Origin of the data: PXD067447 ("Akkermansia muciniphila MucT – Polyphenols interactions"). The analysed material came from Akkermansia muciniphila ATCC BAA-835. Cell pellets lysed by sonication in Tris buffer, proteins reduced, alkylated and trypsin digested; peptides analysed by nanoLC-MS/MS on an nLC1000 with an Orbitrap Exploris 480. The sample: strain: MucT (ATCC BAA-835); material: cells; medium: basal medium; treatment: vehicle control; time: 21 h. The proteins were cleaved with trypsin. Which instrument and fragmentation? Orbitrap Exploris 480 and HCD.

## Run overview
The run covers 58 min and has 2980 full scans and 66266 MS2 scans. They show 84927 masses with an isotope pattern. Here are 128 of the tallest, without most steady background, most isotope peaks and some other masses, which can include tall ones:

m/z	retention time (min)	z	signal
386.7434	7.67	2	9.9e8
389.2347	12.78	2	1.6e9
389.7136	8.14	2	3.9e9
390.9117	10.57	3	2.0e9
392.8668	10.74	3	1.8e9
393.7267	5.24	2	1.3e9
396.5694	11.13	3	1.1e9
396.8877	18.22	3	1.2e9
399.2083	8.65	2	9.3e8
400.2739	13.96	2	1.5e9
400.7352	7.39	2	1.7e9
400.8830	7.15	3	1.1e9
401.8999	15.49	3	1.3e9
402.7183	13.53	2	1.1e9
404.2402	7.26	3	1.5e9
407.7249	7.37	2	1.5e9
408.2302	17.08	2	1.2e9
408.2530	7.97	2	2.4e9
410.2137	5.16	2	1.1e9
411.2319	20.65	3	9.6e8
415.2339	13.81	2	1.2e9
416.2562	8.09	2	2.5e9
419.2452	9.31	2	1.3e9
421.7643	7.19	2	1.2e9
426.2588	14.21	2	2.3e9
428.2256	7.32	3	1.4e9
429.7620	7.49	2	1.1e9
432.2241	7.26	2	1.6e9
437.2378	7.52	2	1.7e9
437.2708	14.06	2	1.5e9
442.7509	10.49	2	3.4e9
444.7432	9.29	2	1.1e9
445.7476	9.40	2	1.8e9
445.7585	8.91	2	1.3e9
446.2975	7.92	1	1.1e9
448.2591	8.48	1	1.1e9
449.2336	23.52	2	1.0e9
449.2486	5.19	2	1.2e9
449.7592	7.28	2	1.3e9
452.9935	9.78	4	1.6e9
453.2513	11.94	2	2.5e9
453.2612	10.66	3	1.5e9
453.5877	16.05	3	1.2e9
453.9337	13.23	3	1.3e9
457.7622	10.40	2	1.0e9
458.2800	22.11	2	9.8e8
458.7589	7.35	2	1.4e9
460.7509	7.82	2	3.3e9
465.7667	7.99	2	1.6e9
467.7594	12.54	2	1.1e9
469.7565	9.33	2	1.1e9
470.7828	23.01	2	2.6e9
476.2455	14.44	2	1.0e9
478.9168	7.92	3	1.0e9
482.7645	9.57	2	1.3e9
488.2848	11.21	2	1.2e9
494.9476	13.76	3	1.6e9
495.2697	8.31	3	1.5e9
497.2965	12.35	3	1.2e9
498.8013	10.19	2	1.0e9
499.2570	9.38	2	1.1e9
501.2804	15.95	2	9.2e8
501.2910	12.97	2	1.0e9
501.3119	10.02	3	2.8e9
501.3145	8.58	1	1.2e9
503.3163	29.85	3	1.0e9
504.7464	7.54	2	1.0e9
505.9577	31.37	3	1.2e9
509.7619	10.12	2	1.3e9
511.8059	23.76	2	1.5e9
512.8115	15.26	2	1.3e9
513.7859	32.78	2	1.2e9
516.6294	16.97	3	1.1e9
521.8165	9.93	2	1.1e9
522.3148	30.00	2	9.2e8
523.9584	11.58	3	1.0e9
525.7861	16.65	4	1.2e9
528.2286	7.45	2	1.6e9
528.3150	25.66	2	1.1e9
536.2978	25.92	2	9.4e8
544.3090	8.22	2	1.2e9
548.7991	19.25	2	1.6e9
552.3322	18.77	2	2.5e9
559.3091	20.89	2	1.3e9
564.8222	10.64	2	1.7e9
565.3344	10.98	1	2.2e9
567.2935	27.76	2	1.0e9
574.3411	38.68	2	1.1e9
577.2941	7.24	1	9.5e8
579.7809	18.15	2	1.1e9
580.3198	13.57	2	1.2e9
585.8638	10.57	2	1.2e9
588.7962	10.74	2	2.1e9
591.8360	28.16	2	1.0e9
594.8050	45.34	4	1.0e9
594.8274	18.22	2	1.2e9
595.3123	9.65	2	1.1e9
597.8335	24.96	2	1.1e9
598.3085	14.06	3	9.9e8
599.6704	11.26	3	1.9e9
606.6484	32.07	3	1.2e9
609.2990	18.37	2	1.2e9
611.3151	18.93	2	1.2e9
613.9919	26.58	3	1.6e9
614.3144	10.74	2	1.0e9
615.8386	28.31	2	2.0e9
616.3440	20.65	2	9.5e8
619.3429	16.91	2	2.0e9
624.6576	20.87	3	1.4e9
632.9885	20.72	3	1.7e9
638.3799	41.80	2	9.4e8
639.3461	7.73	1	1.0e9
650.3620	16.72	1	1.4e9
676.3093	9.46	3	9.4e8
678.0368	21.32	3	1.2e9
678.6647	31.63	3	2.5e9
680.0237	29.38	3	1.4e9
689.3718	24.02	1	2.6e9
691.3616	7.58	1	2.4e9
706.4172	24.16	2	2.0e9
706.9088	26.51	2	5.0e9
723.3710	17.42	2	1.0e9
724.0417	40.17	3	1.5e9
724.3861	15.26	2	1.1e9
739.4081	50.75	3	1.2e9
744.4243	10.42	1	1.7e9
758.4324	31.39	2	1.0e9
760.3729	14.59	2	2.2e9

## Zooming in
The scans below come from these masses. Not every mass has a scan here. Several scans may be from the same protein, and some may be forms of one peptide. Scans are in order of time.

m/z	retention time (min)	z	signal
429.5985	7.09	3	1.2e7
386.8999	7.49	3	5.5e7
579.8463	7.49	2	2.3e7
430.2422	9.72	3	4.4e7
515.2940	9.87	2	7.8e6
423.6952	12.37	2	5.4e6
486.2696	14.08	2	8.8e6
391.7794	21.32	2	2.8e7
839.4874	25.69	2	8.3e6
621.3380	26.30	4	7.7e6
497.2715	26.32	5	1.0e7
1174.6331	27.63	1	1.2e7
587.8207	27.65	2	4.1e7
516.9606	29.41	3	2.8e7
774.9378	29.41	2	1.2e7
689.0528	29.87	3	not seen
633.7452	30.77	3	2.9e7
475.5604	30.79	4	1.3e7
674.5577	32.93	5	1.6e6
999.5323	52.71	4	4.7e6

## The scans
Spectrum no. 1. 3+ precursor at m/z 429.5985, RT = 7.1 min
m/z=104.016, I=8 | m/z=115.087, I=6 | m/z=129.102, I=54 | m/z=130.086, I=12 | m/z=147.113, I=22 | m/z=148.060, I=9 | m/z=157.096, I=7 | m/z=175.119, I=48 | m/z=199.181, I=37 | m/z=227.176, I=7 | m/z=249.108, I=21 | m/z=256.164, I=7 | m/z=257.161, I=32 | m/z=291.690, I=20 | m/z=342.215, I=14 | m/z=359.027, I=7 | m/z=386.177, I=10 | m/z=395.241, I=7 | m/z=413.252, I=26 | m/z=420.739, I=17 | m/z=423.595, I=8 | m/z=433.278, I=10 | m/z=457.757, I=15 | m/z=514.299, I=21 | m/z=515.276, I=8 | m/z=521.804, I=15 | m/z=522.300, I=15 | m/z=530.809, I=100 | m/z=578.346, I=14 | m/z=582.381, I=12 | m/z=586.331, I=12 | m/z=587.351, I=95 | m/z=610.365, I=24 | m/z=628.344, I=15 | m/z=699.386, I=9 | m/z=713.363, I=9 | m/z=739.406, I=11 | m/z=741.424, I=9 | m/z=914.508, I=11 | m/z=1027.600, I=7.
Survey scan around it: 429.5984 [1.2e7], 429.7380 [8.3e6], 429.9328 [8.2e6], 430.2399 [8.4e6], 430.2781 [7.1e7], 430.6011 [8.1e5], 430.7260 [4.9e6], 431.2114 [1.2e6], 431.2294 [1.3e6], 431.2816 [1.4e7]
Best match: IIVRKEDASKK
Reliability: 90%
Protein: Cupin 2 conserved barrel domain protein (Amuc_0833, B2UQD1)
Peak assignments: 530.809 is y9++; 587.351 is y10++; 129.102 is y1-H2O; 199.181 is a2; 147.113 is y1; 522.300 is y9-NH3++; 521.804 is y9-H2O++; 578.346 is y10-H2O++; 130.086 is y1-NH3; 433.278 is y4; 423.595 is parent-H2O+++; 227.176 is b2

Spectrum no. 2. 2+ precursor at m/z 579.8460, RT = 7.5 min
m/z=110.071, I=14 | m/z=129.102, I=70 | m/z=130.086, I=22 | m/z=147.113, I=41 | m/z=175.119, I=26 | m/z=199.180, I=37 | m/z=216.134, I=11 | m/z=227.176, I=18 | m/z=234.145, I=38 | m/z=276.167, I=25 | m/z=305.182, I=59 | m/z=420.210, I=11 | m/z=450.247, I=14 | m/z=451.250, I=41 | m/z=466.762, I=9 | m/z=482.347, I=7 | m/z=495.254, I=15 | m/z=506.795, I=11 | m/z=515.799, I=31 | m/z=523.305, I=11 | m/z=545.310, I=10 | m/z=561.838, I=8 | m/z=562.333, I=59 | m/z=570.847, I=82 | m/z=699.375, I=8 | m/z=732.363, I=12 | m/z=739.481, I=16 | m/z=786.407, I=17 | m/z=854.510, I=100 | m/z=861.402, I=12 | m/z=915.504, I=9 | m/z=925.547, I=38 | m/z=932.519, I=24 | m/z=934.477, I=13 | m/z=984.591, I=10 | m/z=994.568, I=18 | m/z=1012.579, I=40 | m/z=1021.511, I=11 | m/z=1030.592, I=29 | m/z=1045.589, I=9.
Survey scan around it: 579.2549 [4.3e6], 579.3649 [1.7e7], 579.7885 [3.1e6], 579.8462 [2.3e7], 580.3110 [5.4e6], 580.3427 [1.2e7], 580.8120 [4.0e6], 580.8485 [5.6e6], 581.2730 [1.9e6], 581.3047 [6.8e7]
Relative to scan 1, this peptide measures about 128.10 Da lighter. The peaks in common include scan 1's b2 and y1. Moved by the same mass, divided by the ion's charge: scan 1's y4 to 305.182 (y3 here), y9++ to 466.762 (y8++ here), y10++ to 523.305 (y9++ here).
Best match: IIVRKEDASK
Reliability: 99%
Protein: Cupin 2 conserved barrel domain protein (Amuc_0833, B2UQD1)
Peak assignments: 854.510 is b7; 129.102 is y1-H2O; 305.182 is y3; 147.113 is y1; 1012.579 is b9; 925.547 is b8; 234.145 is y2; 199.180 is a2; 932.519 is y8; 130.086 is y1-NH3; 994.568 is b9-H2O; 227.176 is b2; 739.481 is b6; 216.134 is y2-H2O; 506.795 is b9++; 420.210 is y4; 523.305 is y9++; 984.591 is a9; 466.762 is y8++; 482.347 is b4

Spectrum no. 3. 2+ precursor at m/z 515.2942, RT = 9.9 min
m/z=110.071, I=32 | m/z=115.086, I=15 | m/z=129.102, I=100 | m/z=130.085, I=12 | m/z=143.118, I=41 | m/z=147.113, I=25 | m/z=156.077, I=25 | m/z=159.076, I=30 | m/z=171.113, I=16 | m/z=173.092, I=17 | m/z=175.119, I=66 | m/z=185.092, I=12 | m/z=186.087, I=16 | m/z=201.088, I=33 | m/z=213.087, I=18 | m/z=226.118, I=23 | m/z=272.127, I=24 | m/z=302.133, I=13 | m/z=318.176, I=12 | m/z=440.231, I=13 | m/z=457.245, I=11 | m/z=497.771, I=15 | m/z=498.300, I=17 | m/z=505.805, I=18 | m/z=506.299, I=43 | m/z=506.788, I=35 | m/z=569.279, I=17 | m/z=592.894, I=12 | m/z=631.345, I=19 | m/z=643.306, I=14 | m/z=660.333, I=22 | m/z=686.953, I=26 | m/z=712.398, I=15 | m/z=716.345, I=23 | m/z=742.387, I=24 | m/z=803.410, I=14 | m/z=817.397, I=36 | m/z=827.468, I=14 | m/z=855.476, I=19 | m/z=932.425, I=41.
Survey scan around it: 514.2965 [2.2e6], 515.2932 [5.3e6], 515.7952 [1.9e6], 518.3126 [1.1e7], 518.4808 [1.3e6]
Best match: GSGVRGEVIR
Reliability: 90%
Protein: Nicotinate-nucleotide--dimethylbenzimidazole phosphoribosyltransferase (cobT, B2UM55)
Peak assignments: 175.119 is y1; 506.788 is parent-NH3++; 742.387 is b8; 855.476 is b9; 498.300 is y4-H2O; 712.398 is y6-NH3; 643.306 is b7; 440.231 is b5-NH3; 457.245 is b5

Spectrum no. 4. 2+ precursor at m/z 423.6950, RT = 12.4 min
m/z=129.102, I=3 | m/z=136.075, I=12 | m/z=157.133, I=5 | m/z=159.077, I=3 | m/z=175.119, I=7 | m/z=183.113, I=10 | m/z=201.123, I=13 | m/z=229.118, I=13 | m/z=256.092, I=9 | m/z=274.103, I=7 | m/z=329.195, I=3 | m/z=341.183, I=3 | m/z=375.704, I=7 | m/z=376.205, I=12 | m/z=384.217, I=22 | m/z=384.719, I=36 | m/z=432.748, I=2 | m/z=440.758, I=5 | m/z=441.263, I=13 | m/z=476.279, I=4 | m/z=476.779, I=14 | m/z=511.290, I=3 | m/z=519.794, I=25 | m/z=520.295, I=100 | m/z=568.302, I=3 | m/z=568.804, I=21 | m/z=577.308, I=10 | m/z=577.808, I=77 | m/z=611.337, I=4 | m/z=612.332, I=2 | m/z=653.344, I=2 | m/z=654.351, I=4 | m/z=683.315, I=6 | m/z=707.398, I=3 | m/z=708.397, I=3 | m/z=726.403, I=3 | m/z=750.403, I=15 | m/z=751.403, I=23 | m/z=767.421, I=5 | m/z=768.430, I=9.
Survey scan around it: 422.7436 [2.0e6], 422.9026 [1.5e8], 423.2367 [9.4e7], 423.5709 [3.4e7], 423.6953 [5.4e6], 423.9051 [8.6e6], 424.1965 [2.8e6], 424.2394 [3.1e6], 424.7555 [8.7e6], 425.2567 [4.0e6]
Best match: YGGQYMK
Reliability: 60%
Protein: Uncharacterized protein (Amuc_0115, B2ULR6), if the peptide is right
Peak assignments: 136.075 is imm. Y; 683.315 is y6; 129.102 is y1-H2O

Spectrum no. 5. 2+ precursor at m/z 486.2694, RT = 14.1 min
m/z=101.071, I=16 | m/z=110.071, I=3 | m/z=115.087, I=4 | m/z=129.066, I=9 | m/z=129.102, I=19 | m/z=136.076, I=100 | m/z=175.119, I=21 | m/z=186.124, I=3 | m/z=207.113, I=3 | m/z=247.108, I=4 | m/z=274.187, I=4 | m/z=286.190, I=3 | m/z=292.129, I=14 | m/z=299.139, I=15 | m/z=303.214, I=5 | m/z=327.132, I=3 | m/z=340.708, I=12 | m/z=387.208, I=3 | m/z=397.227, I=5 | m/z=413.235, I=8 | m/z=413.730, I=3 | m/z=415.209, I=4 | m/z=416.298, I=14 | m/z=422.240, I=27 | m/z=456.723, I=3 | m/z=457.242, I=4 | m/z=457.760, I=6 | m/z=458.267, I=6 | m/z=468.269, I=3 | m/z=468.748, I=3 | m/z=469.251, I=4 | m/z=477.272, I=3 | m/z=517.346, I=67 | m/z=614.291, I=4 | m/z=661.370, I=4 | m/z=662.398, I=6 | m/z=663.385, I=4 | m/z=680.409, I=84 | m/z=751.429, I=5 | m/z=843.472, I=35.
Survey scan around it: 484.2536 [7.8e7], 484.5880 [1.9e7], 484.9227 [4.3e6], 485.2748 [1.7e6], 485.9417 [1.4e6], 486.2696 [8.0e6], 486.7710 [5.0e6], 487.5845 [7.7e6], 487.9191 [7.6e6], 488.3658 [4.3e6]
Best match: GAYYTLKR
Reliability: 99%
Protein: Glycosyl transferase family 2 (Amuc_0945, B2UQP2)
Peak assignments: 136.076 is imm. Y; 680.409 is y5; 517.346 is y4; 843.472 is y6; 422.240 is y6++; 175.119 is y1; 101.071 is a2; 299.139 is internal YY-CO; 292.129 is b3; 416.298 is y3; 340.708 is y5++; 129.066 is b2; 413.235 is y6-H2O++; 457.760 is y7++; 662.398 is y5-H2O; 303.214 is y2; 663.385 is y5-NH3; 286.190 is y2-NH3; 327.132 is internal YY; 413.730 is y6-NH3++

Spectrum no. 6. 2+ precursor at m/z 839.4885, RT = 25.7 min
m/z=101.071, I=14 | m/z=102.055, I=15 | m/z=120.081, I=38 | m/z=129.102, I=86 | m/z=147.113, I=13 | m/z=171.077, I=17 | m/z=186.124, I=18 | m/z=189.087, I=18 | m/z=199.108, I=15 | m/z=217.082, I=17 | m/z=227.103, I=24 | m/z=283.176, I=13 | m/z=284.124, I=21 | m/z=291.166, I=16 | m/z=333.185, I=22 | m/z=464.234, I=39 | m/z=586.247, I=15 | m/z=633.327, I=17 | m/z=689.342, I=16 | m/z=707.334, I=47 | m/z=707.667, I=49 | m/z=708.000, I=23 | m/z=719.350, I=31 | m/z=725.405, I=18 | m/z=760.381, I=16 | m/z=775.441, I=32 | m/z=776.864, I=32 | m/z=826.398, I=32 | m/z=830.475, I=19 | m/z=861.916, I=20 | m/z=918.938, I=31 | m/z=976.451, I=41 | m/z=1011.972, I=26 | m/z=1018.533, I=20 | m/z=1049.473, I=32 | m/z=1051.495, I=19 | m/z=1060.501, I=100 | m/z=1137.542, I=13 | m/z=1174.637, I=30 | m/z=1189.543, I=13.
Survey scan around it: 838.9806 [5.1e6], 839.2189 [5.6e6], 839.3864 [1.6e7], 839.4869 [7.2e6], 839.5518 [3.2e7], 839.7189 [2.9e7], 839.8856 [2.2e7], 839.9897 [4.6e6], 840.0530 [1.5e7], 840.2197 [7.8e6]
Best match: KVFKGVSLDSLAVGEK selected as M+1
Reliability: 70%
Protein: Cupin 2 conserved barrel domain protein (Amuc_0833, B2UQD1), if the peptide is right
Peak assignments: 129.102 is y1-H2O; 120.081 is imm. F; 1174.637 is y12; 1018.533 is y10; 830.475 is parent-NH3++; 725.405 is y14++; 102.055 is imm. E; 147.113 is y1

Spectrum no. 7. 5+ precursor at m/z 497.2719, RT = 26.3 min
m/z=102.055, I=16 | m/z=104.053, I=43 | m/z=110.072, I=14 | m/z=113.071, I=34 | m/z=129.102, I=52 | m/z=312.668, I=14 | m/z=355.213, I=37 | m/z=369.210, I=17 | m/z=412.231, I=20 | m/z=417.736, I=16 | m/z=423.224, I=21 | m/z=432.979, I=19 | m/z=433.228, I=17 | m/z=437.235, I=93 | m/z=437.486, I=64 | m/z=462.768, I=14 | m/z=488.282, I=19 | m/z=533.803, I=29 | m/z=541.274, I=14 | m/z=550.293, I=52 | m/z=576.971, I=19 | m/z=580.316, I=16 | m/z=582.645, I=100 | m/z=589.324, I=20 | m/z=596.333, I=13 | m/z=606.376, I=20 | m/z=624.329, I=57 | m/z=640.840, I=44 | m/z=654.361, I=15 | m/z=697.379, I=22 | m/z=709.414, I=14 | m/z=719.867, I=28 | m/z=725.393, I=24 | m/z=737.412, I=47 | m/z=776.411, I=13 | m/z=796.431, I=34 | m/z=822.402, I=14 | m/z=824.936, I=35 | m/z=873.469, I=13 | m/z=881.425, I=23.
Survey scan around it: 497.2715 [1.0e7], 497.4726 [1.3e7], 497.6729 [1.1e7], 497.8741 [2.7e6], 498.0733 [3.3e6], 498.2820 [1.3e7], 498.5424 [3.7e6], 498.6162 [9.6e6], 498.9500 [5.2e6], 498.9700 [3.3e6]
Best match: MNKLHIPPLDEQAAKAALEHQK
Reliability: 99%
Protein: Nicotinate-nucleotide--dimethylbenzimidazole phosphoribosyltransferase (cobT, B2UM55)
Peak assignments: 582.645 is y16+++; 624.329 is b5; 129.102 is y1-H2O; 550.293 is y15+++; 737.412 is b6; 104.053 is imm. M; 824.936 is y15++; 796.431 is y7; 533.803 is y10++; 719.867 is y13++; 725.393 is y6; 423.224 is internal PPLD; 589.324 is y11-NH3++; 412.231 is y3; 369.210 is b6++; 580.316 is b10++; 102.055 is imm. E; 417.736 is b7++; 654.361 is y5; 312.668 is b5++; 709.414 is a6; 462.768 is y8++; 541.274 is y4; 110.072 is imm. H; 596.333 is a5; 776.411 is y14++; 873.469 is y16++

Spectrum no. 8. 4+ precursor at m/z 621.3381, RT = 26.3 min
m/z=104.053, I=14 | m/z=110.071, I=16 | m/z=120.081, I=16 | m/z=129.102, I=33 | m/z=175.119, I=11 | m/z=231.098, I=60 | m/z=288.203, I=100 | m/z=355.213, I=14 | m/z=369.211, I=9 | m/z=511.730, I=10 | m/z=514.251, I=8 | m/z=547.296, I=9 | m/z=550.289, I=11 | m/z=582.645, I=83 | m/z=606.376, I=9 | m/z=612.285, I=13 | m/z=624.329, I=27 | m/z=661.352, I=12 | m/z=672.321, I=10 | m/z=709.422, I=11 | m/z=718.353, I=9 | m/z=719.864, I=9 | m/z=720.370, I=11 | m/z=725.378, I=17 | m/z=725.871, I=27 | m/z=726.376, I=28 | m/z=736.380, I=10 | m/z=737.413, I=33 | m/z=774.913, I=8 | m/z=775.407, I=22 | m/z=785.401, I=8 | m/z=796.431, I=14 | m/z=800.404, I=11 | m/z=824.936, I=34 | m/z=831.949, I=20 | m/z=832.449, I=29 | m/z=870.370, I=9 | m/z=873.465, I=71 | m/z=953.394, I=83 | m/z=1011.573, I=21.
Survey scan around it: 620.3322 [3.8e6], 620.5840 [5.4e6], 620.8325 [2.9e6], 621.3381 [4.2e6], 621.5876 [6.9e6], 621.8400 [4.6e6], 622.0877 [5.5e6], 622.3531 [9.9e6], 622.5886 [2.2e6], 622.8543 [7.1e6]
The same neutral mass as scan 7, at another charge and at about the same time. The peaks in common include that scan's b6, b6++, y7, y13++, y15++, y15+++, y16++ and y16+++.
Best match: MNKLHIPPLDEQAAKAALEHQK
Reliability: 60%
Protein: Nicotinate-nucleotide--dimethylbenzimidazole phosphoribosyltransferase (cobT, B2UM55), if the peptide is right
Peak assignments: 582.645 is y16+++; 873.465 is y16++; 824.936 is y15++; 737.413 is b6; 129.102 is y1-H2O; 624.329 is b5; 110.071 is imm. H; 796.431 is y7; 104.053 is imm. M; 720.370 is y13++ isotope; 550.289 is y15+++; 709.422 is a6; 369.211 is b6++; 719.864 is y13++

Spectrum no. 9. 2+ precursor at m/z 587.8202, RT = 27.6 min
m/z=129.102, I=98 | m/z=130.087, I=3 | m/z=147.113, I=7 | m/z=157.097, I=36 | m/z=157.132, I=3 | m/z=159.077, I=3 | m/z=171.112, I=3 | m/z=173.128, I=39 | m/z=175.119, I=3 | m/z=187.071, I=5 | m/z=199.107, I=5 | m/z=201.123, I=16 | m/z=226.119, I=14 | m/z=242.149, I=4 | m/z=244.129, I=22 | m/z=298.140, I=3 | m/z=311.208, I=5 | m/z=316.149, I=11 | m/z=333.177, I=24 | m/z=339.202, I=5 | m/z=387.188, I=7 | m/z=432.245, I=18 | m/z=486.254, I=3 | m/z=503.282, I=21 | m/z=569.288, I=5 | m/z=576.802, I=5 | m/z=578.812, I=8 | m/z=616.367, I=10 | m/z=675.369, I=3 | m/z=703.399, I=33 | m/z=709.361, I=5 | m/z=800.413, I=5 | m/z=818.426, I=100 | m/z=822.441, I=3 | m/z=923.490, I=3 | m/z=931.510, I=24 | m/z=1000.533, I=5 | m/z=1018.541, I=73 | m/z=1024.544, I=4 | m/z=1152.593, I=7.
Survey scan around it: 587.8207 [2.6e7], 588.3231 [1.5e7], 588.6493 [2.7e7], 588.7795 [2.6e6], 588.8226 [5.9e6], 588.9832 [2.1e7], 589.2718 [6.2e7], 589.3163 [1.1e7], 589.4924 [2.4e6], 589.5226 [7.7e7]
Best match: GVSLDSLAVGEK
Reliability: 99%
Protein: Cupin 2 conserved barrel domain protein (Amuc_0833, B2UQD1)
Peak assignments: 818.426 is y8; 129.102 is a2; 1018.541 is y10; 173.128 is internal SL-CO; 157.097 is b2; 703.399 is y7; 931.510 is y9; 333.177 is y3; 244.129 is b3; 503.282 is y5; 432.245 is y4; 201.123 is internal SL; 226.119 is b3-H2O; 316.149 is y3-NH3; 616.367 is y6; 578.812 is parent-H2O++; 387.188 is internal DSLA; 147.113 is y1; 1000.533 is y10-H2O; 800.413 is y8-H2O; 339.202 is b4-H2O; 486.254 is y5-NH3; 130.087 is y1-NH3; 171.112 is internal AV
Looks chimeric with: GELQAIGATTLNEYRK, charge 3, m/z 588.65; its peaks: 187.071 is b2; 709.361 is y5; 822.441 is y6; 923.490 is y7; 1024.544 is y8

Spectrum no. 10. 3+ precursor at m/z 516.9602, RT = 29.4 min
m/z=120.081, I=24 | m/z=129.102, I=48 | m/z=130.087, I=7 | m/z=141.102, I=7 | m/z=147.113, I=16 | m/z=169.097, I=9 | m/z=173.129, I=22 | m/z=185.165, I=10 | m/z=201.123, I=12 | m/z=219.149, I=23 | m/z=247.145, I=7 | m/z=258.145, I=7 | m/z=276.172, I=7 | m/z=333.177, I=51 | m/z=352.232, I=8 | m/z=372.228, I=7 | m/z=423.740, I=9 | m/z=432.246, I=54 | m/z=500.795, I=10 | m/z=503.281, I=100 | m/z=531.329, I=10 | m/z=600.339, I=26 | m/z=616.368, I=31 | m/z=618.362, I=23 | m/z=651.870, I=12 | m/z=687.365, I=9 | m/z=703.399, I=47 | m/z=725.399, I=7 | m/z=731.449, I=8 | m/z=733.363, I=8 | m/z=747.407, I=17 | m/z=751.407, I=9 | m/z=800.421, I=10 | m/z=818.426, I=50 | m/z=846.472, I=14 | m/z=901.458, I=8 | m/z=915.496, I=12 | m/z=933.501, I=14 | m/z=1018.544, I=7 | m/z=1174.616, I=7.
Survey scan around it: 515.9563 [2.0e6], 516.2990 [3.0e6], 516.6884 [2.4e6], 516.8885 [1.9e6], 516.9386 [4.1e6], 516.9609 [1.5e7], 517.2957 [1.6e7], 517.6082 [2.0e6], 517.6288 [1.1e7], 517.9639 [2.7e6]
Relative to scan 9, the neutral mass is about 374.23 Da heavier. Recurring here: that scan's y1, y3, y4, y5, y6, y7, y8 and y10. Moved by the same mass: scan 9's b2 to 531.329 (b5 here), b3 to 618.362 (b6 here).
Best match: VFKGVSLDSLAVGEK
Reliability: 99%
Protein: Cupin 2 conserved barrel domain protein (Amuc_0833, B2UQD1)
Peak assignments: 503.281 is y5; 432.246 is y4; 333.177 is y3; 818.426 is y8; 129.102 is y1-H2O; 703.399 is y7; 616.368 is y6; 120.081 is imm. F; 618.362 is b6; 219.149 is a2; 173.129 is internal SL-CO; 147.113 is y1; 846.472 is b8; 933.501 is b9; 651.870 is y13++; 201.123 is internal SL; 915.496 is b9-H2O; 531.329 is b5; 800.421 is y8-H2O; 423.740 is b8++; 731.449 is b7; 1018.544 is y10; 247.145 is b2; 130.087 is y1-NH3; 725.399 is y14++; 258.145 is y2-H2O; 276.172 is internal FK

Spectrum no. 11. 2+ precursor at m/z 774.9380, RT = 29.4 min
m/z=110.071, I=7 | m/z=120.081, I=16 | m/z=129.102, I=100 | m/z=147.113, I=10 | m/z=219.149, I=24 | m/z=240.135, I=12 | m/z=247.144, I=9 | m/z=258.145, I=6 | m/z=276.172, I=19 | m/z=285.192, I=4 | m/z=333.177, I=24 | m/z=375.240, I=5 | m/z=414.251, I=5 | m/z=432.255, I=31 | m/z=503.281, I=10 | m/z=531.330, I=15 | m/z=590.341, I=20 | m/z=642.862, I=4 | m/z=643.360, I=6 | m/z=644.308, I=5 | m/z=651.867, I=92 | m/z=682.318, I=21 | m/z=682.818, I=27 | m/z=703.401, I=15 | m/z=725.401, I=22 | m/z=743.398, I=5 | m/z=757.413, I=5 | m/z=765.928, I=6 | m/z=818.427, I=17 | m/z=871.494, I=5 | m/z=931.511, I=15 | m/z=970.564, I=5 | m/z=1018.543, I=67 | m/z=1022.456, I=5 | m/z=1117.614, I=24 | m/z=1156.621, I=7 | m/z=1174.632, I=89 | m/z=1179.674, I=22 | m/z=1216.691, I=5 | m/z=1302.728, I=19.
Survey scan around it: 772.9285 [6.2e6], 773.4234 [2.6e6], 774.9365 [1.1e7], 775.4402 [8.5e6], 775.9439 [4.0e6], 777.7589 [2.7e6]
The same neutral mass as scan 10, in a different charge state and at about the same time. Shared peaks include that scan's y1, y3, y5, y7, y8, y10, y13++ and y14++.
Best match: VFKGVSLDSLAVGEK
Reliability: 99%
Protein: Cupin 2 conserved barrel domain protein (Amuc_0833, B2UQD1)
Peak assignments: 129.102 is y1-H2O; 651.867 is y13++; 1174.632 is y12; 1018.543 is y10; 219.149 is a2; 333.177 is y3; 725.401 is y14++; 276.172 is internal FK; 1302.728 is y13; 818.427 is y8; 120.081 is imm. F; 531.330 is b5; 703.401 is y7; 931.511 is y9; 147.113 is y1; 503.281 is y5; 247.144 is b2; 1156.621 is y12-H2O; 765.928 is parent-H2O++; 258.145 is y2-H2O; 643.360 is y13-NH3++; 375.240 is b3; 414.251 is b4-H2O; 1216.691 is b12; 285.192 is internal KGV; 642.862 is y13-H2O++

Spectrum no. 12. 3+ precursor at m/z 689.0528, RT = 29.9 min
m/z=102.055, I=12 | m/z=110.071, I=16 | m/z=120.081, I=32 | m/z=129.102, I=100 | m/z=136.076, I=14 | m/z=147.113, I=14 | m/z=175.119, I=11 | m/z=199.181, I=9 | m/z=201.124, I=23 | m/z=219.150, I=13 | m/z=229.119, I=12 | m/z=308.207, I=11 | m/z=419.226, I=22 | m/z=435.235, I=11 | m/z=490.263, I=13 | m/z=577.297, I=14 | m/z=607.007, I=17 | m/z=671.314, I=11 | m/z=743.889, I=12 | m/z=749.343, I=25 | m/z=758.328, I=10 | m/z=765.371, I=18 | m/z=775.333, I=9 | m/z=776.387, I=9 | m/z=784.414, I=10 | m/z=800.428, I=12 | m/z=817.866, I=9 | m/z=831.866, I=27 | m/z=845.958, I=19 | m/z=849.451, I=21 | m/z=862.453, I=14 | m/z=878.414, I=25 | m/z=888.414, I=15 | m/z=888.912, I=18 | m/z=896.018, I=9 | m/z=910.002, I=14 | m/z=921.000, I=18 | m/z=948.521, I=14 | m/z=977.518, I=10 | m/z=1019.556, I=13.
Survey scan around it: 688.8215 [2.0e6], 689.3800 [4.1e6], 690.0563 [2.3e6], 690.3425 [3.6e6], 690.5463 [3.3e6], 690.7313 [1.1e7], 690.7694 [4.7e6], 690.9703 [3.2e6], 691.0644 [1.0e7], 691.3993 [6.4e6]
Against scan 11, the neutral mass is about 516.28 Da heavier. The peaks in common include scan 11's y1. Shifted by that mass, divided by the ion's charge: that scan's y3 to 849.451 (y8 here), y5 to 1019.556 (y10 here), y13++ to 910.002 (y18++ here).
Best match: VFKGVSLDSLAVGEKSMVAK
Reliability: 90%
Protein: Cupin 2 conserved barrel domain protein (Amuc_0833, B2UQD1)
Peak assignments: 129.102 is y1-H2O; 120.081 is imm. F; 201.124 is y2-NH3; 849.451 is y8; 845.958 is y17++; 607.007 is y18+++; 147.113 is y1; 948.521 is y9; 910.002 is y18++; 1019.556 is y10; 219.150 is a2; 102.055 is imm. E

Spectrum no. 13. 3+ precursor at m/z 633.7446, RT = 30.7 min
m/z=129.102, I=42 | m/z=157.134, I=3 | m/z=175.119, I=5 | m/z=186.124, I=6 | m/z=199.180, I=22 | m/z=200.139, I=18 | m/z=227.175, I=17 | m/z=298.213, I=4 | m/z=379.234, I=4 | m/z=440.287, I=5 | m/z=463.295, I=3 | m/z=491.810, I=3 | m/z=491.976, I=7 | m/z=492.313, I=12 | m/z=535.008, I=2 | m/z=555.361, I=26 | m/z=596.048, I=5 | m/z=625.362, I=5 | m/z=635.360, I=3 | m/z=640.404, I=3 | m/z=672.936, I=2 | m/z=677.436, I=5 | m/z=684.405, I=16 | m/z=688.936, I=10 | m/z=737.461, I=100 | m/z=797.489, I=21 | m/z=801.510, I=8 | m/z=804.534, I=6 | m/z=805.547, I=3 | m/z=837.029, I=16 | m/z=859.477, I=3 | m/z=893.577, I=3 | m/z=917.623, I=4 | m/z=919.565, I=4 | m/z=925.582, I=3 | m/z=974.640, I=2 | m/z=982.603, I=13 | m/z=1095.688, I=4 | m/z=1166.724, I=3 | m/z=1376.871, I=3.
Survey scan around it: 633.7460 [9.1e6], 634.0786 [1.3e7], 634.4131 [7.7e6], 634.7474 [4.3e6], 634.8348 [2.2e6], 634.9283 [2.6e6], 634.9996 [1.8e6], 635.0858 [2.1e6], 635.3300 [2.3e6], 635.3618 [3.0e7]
Best match: ILAKPPLALGKLEPVAIR
Reliability: 99%
Protein: Nicotinate-nucleotide--dimethylbenzimidazole phosphoribosyltransferase (cobT, B2UM55)
Peak assignments: 737.461 is y14++; 555.361 is y5; 199.180 is a2; 797.489 is y7; 200.139 is internal AK; 227.175 is b2; 837.029 is y16++; 684.405 is y6; 982.603 is y9; 688.936 is y13++; 801.510 is y15++; 186.124 is internal GK; 804.534 is b8; 175.119 is y1; 596.048 is y17+++; 298.213 is b3; 1095.688 is y10; 379.234 is internal PPLA; 917.623 is b9; 893.577 is y17++; 463.295 is y8++; 491.810 is y9++; 925.582 is y8; 640.404 is y12++; 1166.724 is y11; 1376.871 is y13; 672.936 is b13++; 974.640 is b10

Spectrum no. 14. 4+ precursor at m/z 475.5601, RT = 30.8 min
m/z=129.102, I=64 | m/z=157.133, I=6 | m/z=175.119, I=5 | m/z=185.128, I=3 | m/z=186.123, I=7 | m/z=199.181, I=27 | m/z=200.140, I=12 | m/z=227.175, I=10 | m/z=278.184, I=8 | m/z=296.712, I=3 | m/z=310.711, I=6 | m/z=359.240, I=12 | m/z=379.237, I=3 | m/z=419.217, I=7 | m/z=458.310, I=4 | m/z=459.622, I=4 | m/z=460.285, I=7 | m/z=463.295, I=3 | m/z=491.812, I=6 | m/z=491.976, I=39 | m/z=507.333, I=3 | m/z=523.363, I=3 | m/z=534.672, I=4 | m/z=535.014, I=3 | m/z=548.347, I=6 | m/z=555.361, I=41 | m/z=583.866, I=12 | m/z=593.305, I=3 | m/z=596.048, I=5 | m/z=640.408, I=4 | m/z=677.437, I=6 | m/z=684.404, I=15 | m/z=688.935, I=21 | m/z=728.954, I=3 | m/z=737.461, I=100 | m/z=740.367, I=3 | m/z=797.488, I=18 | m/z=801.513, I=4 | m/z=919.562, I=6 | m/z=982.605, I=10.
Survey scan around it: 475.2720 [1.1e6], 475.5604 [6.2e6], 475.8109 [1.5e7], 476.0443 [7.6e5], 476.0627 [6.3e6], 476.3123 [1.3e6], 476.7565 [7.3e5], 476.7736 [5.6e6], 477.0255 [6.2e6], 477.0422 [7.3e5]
Same neutral mass as scan 13, in a different charge state and at about the same time. The peaks in common include scan 13's y7, y8++, y9, y12++, y13++, y14++, y15++ and y17+++.
Best match: ILAKPPLALGKLEPVAIR
Reliability: 99%
Protein: Nicotinate-nucleotide--dimethylbenzimidazole phosphoribosyltransferase (cobT, B2UM55)
Peak assignments: 737.461 is y14++; 555.361 is y5; 491.976 is y14+++; 199.181 is a2; 688.935 is y13++; 797.488 is y7; 684.404 is y6; 359.240 is y3; 583.866 is y11++; 200.140 is internal AK; 982.605 is y9; 227.175 is b2; 278.184 is y5++; 186.123 is internal GK; 157.133 is internal LA-CO; 548.347 is y10++; 310.711 is b6++; 175.119 is y1; 596.048 is y17+++; 534.672 is y15+++; 801.513 is y15++; 458.310 is y4; 459.622 is y13+++; 640.408 is y12++; 185.128 is internal LA; 523.363 is b5; 379.237 is internal PPLA; 728.954 is y14-NH3++; 463.295 is y8++

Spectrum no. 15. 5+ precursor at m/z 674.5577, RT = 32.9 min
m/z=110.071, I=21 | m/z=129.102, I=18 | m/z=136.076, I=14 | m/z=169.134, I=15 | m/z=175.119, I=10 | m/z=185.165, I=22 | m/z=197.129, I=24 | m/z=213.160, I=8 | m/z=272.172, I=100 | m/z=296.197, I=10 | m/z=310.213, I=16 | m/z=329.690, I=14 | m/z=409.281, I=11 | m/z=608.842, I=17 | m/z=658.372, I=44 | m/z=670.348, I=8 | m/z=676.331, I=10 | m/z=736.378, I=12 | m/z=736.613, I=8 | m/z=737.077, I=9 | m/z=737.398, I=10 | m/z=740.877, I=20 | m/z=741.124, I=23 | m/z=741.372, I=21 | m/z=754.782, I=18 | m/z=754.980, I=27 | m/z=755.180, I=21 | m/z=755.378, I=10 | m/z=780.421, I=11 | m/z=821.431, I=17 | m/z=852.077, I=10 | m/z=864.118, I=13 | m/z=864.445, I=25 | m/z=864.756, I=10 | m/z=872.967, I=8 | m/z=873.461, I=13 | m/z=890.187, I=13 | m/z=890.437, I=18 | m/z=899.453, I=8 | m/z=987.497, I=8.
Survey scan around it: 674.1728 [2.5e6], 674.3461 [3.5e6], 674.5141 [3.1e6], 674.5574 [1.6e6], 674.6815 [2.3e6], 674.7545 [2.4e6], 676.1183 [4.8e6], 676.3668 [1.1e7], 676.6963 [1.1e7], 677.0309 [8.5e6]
Best match: VPVLPGDTPESLHARIQEQEHTLYPAMIAR
Reliability: 60%
Protein: Phosphoribosylglycinamide formyltransferase (purN, B2URM1), if the peptide is right
Peak assignments: 658.372 is y6; 864.445 is y22+++ isotope; 197.129 is b2; 110.071 is imm. H; 821.431 is y7; 310.213 is internal PVL; 169.134 is a2; 329.690 is y6++; 136.076 is imm. Y; 864.118 is y22+++; 409.281 is b4; 175.119 is y1; 296.197 is b3; 987.497 is y26+++

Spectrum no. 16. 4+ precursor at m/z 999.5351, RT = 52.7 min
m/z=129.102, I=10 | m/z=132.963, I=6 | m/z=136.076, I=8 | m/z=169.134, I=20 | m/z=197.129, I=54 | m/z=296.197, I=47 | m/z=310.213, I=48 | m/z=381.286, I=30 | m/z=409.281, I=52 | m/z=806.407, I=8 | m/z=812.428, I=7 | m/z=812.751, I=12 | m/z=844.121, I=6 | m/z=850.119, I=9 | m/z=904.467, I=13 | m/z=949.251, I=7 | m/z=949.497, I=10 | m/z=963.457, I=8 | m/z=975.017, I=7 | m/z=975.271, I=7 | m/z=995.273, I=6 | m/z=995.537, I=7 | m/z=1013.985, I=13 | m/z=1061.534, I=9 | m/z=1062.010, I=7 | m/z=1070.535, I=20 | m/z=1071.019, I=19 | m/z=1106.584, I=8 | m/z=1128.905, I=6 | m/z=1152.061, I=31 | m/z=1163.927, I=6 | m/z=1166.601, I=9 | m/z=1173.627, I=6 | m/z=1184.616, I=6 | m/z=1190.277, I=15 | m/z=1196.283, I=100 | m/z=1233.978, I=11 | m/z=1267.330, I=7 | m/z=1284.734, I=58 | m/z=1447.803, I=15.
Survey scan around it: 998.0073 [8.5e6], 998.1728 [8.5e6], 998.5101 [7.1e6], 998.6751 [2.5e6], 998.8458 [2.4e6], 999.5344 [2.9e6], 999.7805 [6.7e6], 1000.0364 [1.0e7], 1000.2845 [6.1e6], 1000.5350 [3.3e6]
Best match: VPVLPGDTPESLHARIQEQEHTLYPAMIARVLETLA
Reliability: 60%
Protein: Phosphoribosylglycinamide formyltransferase (purN, B2URM1), if the peptide is right
Peak assignments: 1196.283 is y32+++; 1284.734 is y12; 197.129 is b2; 409.281 is b4; 310.213 is internal PVL; 296.197 is b3; 381.286 is a4; 169.134 is a2; 1447.803 is y13; 904.467 is b24+++; 1233.978 is y33+++; 850.119 is b23+++; 136.076 is imm. Y; 1106.584 is y29+++; 1163.927 is y31+++; 995.273 is parent-NH3++++

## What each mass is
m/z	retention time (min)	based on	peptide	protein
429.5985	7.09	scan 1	IIVRKEDASKK	Cupin 2 conserved barrel domain protein (B2UQD1)
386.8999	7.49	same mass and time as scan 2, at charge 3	IIVRKEDASK	Cupin 2 conserved barrel domain protein (B2UQD1)
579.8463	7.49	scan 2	IIVRKEDASK	Cupin 2 conserved barrel domain protein (B2UQD1)
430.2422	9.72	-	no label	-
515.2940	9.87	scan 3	GSGVRGEVIR	cobT
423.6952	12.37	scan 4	YGGQYMK (uncertain)	Uncharacterized protein (B2ULR6), if the peptide is right
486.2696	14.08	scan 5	GAYYTLKR	Glycosyl transferase family 2 (B2UQP2)
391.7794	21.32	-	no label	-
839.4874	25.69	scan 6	KVFKGVSLDSLAVGEK selected as M+1 (uncertain)	Cupin 2 conserved barrel domain protein (B2UQD1), if the peptide is right
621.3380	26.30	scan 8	MNKLHIPPLDEQAAKAALEHQK (uncertain)	cobT, if the peptide is right
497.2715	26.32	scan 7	MNKLHIPPLDEQAAKAALEHQK	cobT
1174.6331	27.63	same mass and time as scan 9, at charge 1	GVSLDSLAVGEK	Cupin 2 conserved barrel domain protein (B2UQD1)
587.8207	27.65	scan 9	GVSLDSLAVGEK	Cupin 2 conserved barrel domain protein (B2UQD1)
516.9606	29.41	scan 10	VFKGVSLDSLAVGEK	Cupin 2 conserved barrel domain protein (B2UQD1)
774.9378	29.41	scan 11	VFKGVSLDSLAVGEK	Cupin 2 conserved barrel domain protein (B2UQD1)
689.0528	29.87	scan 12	VFKGVSLDSLAVGEKSMVAK	Cupin 2 conserved barrel domain protein (B2UQD1)
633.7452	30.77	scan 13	ILAKPPLALGKLEPVAIR	cobT
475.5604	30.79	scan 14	ILAKPPLALGKLEPVAIR	cobT
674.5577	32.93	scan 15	VPVLPGDTPESLHARIQEQEHTLYPAMIAR (uncertain)	purN, if the peptide is right
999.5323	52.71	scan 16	VPVLPGDTPESLHARIQEQEHTLYPAMIARVLETLA (uncertain)	purN, if the peptide is right

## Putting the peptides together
- Scans 1, 2, 9, 10, 11 and 12: 5 peptides of Cupin 2 conserved barrel domain protein (Amuc_0833, B2UQD1). These scans cover residues 9-39 of its 117 residues. Scan 6 may belong here too.
- Scans 3, 7, 13 and 14: 3 peptides of Nicotinate-nucleotide--dimethylbenzimidazole phosphoribosyltransferase (cobT, B2UM55). These scans cover residues 1-40 and 198-207 of its 346 residues. Scan 8 may belong here too.